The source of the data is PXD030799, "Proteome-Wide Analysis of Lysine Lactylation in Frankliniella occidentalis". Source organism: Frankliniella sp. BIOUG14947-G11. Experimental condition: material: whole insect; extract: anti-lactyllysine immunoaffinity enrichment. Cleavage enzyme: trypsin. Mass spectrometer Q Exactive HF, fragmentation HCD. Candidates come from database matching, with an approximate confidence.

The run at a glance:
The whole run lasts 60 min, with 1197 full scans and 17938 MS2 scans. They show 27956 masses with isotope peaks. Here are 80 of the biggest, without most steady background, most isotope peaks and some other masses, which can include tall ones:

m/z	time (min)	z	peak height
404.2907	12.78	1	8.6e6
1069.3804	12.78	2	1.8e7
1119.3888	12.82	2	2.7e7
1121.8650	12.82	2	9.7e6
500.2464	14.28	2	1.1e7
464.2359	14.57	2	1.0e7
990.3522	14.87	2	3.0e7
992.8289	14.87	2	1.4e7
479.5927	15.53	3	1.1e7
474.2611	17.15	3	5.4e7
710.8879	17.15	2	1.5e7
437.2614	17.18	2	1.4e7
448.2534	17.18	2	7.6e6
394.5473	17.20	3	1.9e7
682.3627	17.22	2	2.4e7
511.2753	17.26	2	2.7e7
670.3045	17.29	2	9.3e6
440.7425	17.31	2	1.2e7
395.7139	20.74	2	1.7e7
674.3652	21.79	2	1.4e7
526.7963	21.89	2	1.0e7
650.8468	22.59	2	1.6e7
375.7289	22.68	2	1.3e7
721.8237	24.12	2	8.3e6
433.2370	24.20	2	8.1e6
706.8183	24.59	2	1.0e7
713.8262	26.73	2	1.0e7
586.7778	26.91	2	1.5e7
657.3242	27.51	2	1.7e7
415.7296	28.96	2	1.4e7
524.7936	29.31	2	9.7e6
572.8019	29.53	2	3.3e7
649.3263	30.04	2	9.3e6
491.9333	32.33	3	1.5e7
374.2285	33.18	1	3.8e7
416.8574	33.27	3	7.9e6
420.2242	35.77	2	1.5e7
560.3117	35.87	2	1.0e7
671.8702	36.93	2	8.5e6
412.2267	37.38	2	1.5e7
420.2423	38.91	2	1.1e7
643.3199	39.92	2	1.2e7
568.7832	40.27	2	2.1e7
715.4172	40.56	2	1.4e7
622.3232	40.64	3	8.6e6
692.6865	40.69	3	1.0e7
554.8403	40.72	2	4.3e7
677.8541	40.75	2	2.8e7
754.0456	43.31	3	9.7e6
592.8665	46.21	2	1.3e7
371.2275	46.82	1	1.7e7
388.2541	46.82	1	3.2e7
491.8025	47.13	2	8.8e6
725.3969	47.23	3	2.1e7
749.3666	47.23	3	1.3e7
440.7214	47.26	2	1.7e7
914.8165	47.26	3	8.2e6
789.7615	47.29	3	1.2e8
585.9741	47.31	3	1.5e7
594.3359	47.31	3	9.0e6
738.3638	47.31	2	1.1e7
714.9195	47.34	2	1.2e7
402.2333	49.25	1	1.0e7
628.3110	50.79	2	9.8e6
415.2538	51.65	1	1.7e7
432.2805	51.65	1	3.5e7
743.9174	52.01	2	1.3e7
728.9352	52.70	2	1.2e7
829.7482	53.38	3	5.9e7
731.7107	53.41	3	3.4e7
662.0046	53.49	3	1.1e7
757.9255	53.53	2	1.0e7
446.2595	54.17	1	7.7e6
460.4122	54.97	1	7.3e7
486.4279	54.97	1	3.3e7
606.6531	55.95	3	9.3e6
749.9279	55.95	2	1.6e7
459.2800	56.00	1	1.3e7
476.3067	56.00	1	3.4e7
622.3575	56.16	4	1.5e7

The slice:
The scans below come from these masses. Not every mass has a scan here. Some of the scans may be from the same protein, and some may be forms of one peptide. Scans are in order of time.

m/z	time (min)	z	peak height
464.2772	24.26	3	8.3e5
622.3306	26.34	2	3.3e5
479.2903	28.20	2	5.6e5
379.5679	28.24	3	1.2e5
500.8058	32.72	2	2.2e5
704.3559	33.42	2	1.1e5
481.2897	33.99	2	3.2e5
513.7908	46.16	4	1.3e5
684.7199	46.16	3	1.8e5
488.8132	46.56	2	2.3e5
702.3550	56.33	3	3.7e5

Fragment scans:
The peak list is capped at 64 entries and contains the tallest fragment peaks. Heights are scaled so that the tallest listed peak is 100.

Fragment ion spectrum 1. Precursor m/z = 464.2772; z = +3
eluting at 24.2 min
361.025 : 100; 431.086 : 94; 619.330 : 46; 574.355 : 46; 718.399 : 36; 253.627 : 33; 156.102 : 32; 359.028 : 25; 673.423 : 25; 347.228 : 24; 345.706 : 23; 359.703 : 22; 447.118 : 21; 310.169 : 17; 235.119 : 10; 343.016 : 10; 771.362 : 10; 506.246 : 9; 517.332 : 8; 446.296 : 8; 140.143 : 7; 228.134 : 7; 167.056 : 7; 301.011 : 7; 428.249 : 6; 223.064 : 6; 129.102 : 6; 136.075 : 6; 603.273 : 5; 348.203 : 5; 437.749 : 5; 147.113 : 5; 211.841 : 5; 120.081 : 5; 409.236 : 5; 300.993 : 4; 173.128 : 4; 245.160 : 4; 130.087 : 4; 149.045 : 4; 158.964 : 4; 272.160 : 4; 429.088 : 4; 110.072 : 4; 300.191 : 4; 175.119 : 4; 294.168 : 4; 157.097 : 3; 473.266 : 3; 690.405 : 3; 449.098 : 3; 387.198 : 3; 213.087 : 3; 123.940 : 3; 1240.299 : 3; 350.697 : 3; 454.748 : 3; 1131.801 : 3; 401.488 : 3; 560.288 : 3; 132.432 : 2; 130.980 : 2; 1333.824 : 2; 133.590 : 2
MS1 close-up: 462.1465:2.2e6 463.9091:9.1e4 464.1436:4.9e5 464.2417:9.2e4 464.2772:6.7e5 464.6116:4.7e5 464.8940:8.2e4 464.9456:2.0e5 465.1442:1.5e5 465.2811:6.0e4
Annotated peaks:
  110.07 imm H
  129.10 y1-H2O
  130.09 y1-NH3
  147.11 y1
  228.13 VGA internal
  253.63 b4²⁺
  294.17 b2
  310.17 b5²⁺
  347.23 y2
  350.70 b6-H2O²⁺
  359.70 b6²⁺
  409.24 b7²⁺
  428.25 GAVK(+72.02) internal
  437.75 b8²⁺
  446.30 y3
  473.27 b9²⁺
  506.25 b4
  517.33 y4
  574.36 y5
  619.33 b5
  673.42 y6
  690.41 a6
  718.40 b6
Top candidate: HRPDLVVGAVK(+72.02)K [fairly high]

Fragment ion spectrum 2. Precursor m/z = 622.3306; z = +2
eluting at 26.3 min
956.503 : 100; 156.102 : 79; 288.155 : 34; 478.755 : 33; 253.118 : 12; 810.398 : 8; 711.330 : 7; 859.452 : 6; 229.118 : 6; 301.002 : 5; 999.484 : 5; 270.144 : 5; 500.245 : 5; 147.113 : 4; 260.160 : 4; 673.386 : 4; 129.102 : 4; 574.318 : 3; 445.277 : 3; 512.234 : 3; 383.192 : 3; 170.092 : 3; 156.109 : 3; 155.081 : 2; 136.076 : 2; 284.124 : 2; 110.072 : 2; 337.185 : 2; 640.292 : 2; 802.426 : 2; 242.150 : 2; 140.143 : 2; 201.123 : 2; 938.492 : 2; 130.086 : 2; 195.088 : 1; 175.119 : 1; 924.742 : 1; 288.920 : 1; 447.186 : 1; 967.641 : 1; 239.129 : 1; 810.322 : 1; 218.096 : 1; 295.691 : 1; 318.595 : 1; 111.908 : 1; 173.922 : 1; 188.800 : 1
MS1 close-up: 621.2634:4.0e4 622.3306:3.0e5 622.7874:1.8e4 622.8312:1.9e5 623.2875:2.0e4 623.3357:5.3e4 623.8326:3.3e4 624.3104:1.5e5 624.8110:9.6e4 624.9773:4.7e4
Annotated peaks:
  129.10 y1-H2O
  130.09 y1-NH3
  147.11 y1
  155.08 PG internal
  201.12 EV-CO internal
  229.12 EV internal
  260.16 a2
  270.14 b2-H2O
  284.12 PGE internal
  288.16 b2
  383.19 PGEV internal
  445.28 y4
  478.76 y9²⁺
  512.23 PGEVE internal
  574.32 y5
  640.29 PGEVEQ internal
  673.39 y6
  802.43 y7
  859.45 y8
  938.49 y9-H2O
  956.50 y9
Top candidate: SK(+72.02)PGEVEQAVK [fairly high]

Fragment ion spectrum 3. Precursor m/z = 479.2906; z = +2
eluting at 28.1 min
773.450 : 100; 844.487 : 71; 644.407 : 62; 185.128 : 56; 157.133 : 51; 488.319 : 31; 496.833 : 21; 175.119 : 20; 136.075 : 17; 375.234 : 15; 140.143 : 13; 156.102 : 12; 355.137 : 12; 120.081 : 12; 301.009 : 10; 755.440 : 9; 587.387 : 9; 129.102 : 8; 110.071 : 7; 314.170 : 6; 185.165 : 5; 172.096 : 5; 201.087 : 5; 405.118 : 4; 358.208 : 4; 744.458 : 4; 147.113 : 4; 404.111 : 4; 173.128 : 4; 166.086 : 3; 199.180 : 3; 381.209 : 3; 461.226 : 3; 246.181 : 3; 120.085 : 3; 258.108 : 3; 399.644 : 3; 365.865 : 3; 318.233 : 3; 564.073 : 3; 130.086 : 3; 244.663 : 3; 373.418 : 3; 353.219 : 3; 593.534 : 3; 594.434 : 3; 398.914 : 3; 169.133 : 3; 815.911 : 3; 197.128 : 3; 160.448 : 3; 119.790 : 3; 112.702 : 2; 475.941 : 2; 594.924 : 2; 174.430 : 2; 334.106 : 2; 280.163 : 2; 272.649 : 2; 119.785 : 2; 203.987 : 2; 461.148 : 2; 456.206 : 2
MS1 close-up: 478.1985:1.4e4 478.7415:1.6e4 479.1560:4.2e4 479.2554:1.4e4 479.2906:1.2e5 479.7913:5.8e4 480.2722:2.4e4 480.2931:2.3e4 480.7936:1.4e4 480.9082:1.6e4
Annotated peaks:
  157.13 a2
  175.12 y1
  185.13 b2
  201.09 AE internal
  258.11 AEG internal
  314.17 b3
  358.21 y2-NH3
  375.23 y2
  488.32 y3
  587.39 y4
  644.41 y5
  755.44 y6-H2O
  773.45 y6
  844.49 y7
Top candidate: IAEGVIK(+72.02)R [medium]

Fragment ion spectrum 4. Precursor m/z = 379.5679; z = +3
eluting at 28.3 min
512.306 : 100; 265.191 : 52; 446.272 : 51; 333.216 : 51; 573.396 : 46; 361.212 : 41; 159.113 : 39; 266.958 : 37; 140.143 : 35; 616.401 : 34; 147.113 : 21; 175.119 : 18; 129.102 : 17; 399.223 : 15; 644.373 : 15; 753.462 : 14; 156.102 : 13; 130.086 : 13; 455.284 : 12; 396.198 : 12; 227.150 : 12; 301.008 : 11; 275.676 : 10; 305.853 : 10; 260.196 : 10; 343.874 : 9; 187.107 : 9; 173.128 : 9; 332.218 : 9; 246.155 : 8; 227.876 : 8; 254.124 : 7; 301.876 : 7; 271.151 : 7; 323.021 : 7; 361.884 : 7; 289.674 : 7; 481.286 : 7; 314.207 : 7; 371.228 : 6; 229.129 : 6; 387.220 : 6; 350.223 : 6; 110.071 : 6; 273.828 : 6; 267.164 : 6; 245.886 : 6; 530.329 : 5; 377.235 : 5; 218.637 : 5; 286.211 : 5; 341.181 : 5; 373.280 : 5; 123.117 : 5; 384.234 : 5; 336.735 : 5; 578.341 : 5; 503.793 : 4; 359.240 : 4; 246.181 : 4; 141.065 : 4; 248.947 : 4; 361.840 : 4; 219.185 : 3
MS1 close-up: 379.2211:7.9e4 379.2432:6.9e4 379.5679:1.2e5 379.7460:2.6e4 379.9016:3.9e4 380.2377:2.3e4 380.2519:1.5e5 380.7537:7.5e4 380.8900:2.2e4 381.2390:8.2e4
Annotated peaks:
  175.12 y1
  229.13 y2-NH3
  246.16 y2
  289.67 b5²⁺
  314.21 ISL internal
  359.24 y3
  377.24 y7²⁺
  384.23 b3
  446.27 y4
  455.28 y8²⁺
  481.29 b4
  503.79 y9-NH3²⁺
  512.31 y9²⁺
  578.34 b5
  753.46 y7
Top candidate: INRPPISLAR [high]

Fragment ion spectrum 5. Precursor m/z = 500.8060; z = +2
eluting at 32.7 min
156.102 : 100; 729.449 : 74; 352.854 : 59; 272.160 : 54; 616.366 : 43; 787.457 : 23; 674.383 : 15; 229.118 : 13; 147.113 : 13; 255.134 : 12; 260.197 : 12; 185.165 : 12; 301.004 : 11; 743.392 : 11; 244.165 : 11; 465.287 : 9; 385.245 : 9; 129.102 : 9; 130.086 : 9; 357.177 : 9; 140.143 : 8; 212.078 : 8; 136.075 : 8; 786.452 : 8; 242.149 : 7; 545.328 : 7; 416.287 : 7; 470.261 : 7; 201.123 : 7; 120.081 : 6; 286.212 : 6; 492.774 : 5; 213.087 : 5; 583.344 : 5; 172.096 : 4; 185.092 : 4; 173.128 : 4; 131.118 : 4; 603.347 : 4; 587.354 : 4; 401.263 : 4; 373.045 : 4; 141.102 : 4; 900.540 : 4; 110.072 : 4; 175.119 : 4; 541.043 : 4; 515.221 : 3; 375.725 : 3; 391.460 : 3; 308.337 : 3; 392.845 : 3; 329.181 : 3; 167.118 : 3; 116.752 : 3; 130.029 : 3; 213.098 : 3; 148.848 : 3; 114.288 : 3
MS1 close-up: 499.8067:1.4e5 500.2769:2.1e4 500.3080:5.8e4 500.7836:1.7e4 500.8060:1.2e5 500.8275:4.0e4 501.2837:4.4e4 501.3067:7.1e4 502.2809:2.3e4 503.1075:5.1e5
Annotated peaks:
  129.10 y1-H2O
  130.09 y1-NH3
  147.11 y1
  244.17 a2
  255.13 b2-NH3
  260.20 y2
  272.16 b2
  357.18 AEGV internal
  385.25 b3
  416.29 y4
  465.29 y8²⁺
  545.33 y5
  616.37 y6
  729.45 y7
Top candidate: AK(+72.02)IAEGVIK [medium]

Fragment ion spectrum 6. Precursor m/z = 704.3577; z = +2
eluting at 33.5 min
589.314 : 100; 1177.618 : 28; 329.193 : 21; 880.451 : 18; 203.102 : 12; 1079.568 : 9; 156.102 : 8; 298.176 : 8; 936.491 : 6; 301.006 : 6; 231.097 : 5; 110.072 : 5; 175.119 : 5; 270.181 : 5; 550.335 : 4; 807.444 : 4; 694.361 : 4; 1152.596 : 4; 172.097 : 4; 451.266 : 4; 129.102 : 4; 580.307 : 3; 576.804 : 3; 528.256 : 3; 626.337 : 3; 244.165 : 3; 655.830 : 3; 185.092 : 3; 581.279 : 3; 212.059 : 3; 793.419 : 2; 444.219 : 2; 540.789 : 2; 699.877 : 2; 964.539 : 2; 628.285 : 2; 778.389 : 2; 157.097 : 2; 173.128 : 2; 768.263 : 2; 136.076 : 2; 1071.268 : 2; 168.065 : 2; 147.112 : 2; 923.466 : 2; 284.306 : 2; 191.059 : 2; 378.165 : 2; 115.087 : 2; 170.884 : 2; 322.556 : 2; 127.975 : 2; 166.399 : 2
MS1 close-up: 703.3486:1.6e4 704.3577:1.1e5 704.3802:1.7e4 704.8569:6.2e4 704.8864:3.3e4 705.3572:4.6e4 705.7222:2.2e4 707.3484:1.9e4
Annotated peaks:
  136.08 imm Y
  175.12 y1
  203.10 a2
  231.10 b2
  270.18 PK(+72.02)-CO internal
  298.18 PK(+72.02) internal
  378.17 DVY internal
  451.27 y3
  540.79 y8²⁺
  550.34 y4
  580.31 y9-H2O²⁺
  589.31 y9²⁺
  793.42 y6
  880.45 y7
  1177.62 y9
Top candidate: TEPK(+72.02)SQDVYLR [fairly high]

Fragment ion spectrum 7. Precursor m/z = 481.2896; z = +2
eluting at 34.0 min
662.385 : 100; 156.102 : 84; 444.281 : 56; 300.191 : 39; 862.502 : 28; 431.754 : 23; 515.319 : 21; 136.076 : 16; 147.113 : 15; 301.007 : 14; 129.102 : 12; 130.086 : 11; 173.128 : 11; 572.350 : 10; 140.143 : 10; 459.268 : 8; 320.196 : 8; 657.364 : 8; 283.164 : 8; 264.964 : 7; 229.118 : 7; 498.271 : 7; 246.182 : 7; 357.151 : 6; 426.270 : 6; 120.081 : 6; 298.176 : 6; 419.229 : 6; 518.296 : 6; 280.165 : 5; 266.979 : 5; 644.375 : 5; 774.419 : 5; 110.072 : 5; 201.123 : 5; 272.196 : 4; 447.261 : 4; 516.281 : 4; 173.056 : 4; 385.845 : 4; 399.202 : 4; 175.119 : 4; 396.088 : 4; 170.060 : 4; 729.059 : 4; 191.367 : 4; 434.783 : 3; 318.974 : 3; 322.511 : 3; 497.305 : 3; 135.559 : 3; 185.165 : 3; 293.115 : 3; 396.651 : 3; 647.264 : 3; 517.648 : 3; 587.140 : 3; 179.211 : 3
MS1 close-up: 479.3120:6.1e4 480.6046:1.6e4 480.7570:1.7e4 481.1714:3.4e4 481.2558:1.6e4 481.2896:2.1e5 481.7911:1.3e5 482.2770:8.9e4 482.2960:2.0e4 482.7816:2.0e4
Annotated peaks:
  120.08 imm F
  129.10 y1-H2O
  130.09 y1-NH3
  147.11 y1
  173.13 TV-CO internal
  201.12 TV internal
  246.18 y2
  272.20 a2
  280.17 PTV-H2O internal
  283.16 b2-NH3
  298.18 PTV internal
  300.19 b2
  419.23 K(+72.02)FA internal
  426.27 y4-H2O
  431.75 y7²⁺
  444.28 y4
  447.26 b3
  497.31 y5-H2O
  515.32 y5
  516.28 K(+72.02)FAP internal
  518.30 b4
  644.38 y6-H2O
  662.39 y6
  862.50 y7
Top candidate: VK(+72.02)FAPTVK [fairly high]

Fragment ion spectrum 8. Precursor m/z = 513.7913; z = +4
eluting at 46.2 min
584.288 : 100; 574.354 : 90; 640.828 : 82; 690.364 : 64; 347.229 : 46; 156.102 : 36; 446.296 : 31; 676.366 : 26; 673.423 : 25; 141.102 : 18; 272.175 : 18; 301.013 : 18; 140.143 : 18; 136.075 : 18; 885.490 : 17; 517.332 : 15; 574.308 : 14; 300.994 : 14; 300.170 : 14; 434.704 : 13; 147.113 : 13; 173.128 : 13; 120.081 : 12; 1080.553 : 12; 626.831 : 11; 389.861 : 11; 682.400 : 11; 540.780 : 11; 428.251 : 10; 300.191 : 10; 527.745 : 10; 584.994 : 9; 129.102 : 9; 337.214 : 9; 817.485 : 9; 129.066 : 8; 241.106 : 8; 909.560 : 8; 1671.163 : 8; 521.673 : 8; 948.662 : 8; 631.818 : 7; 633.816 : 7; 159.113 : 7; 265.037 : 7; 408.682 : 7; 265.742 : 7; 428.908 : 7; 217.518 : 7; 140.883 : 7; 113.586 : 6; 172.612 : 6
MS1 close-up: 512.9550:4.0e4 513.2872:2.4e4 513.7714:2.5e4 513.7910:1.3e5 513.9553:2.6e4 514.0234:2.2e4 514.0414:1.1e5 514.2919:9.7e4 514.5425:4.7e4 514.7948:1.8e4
Compared with scan 1, this peptide measures about 661.33 Da heavier. The peaks in common include scan 1's y1, y2, y3, y4, y5 and y6. Moved by the same mass, divided by the ion's charge: scan 1's b4²⁺ to 584.29 (b9²⁺ here), b5²⁺ to 640.83 (b10²⁺ here), b6²⁺ to 690.36 (b11²⁺ here).
Annotated peaks:
  120.08 imm F
  129.07 GA internal
  129.10 y1-H2O
  147.11 y1
  272.18 a2
  300.17 b2
  300.19 VK(+72.02) internal
  337.21 y6²⁺
  347.23 y2
  389.86 b9³⁺
  428.25 GAVK(+72.02) internal
  446.30 y3
  517.33 y4
  574.35 y5
  584.29 b9²⁺
  584.99 y15³⁺
  631.82 b10-H2O²⁺
  640.83 b10²⁺
  673.42 y6
  690.36 b11²⁺
Top candidate: LWNTFHRPDLVVGAVK(+72.02)K [fairly high]

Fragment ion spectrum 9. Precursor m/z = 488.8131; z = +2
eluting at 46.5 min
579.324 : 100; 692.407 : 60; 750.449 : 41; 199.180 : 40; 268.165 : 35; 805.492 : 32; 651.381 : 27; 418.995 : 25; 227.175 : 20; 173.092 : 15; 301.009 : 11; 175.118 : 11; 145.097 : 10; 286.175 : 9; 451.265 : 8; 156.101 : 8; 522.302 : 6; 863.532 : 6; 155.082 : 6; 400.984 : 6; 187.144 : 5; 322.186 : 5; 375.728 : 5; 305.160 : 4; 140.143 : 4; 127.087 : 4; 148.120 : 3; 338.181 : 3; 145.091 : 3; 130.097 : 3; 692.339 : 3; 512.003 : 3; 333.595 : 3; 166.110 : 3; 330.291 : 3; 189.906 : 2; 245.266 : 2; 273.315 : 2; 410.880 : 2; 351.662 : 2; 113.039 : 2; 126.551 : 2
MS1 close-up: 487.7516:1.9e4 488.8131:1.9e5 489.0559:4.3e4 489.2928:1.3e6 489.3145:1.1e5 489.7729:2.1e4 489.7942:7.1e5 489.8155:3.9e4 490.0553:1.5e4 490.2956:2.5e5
Annotated peaks:
  175.12 y1
  199.18 a2
  227.18 b2
  338.18 y2
  375.73 y5²⁺
  451.27 y3
  651.38 y4
  750.45 y5
  863.53 y6
Top candidate: LLVK(+72.02)LYR [fairly high]

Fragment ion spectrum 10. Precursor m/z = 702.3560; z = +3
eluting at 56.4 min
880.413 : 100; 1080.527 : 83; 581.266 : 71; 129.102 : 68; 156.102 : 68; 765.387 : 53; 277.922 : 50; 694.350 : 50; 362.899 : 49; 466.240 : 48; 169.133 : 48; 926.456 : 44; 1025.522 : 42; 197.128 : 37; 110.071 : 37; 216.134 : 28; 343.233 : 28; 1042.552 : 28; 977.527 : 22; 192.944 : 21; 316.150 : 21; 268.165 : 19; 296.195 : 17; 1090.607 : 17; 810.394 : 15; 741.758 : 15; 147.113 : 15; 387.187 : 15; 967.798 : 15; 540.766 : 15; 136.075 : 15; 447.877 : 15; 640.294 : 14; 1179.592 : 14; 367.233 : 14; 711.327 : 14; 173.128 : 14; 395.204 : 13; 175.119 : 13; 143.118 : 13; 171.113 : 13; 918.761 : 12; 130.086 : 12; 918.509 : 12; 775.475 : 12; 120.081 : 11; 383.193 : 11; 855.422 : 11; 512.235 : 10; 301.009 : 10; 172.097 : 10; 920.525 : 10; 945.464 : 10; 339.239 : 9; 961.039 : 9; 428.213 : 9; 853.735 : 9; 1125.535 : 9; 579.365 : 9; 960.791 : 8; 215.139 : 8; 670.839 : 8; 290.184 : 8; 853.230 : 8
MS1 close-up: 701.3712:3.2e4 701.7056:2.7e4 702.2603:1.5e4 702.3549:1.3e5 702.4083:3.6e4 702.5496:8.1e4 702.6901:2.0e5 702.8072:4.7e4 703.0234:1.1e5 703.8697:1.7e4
Annotated peaks:
  136.08 imm Y
  143.12 AV-CO internal
  171.11 AV internal
  175.12 y1
  216.13 b2
  316.15 K(+72.02)D internal
  383.19 y7²⁺
  387.19 K(+72.02)DA internal
  395.20 y3
  428.21 b8²⁺
  466.24 y4
  512.24 PGEVE internal
  540.77 y9²⁺
  581.27 y5
  640.29 PGEVEQ internal
  670.84 b12²⁺
  694.35 y6
  765.39 y7
  855.42 b8
  880.41 y8
  926.46 b9
  945.46 y17²⁺
  1025.52 b10
  1080.53 y9
  1179.59 y10
Top candidate: SKPGEVEQAVK(+72.02)DAIDAGYR [fairly high]

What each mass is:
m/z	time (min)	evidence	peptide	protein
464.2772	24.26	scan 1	HRPDLVVGAVK(+72.02)K	Aldo-keto reductase family 1 member B1 (A0A6J1SZR3)
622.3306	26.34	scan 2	SK(+72.02)PGEVEQAVK	Aldo-keto reductase family 1 member B1 (A0A6J1SZR3)
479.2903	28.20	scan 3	IAEGVIK(+72.02)R (uncertain)	Aldo-keto reductase family 1 member B1 (A0A6J1SZR3), if the peptide is right
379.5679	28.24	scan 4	INRPPISLAR	Large ribosomal subunit protein eL18 (A0A6J1S8U1)
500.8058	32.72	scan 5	AK(+72.02)IAEGVIK (uncertain)	Aldo-keto reductase family 1 member B1 (A0A6J1SZR3), if the peptide is right
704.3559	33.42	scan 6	TEPK(+72.02)SQDVYLR	Large ribosomal subunit protein eL18 (A0A6J1S8U1)
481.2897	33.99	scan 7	VK(+72.02)FAPTVK	Aldo-keto reductase family 1 member B1 (A0A6J1SZR3)
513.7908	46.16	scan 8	LWNTFHRPDLVVGAVK(+72.02)K	Aldo-keto reductase family 1 member B1 (A0A6J1SZR3)
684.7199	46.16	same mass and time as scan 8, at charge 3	LWNTFHRPDLVVGAVK(+72.02)K	Aldo-keto reductase family 1 member B1 (A0A6J1SZR3)
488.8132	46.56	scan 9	LLVK(+72.02)LYR	Large ribosomal subunit protein eL18 (A0A6J1S8U1)
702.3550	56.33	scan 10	SKPGEVEQAVK(+72.02)DAIDAGYR	Aldo-keto reductase family 1 member B1 (A0A6J1SZR3)

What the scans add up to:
- Scans 1, 2, 7, 8 and 10: 5 peptides of Aldo-keto reductase family 1 member B1 (LOC113211961, A0A6J1SZR3, Frankliniella occidentalis). These scans cover residues 2-9, 26-44 and 82-98 of its 317 residues. Scans 3 and 5 may belong here too.
- Scans 4, 6 and 9: 3 peptides of Large ribosomal subunit protein eL18 (LOC113204639, A0A6J1S8U1, Frankliniella occidentalis). These scans cover residues 16-33 and 56-65 of its 188 residues.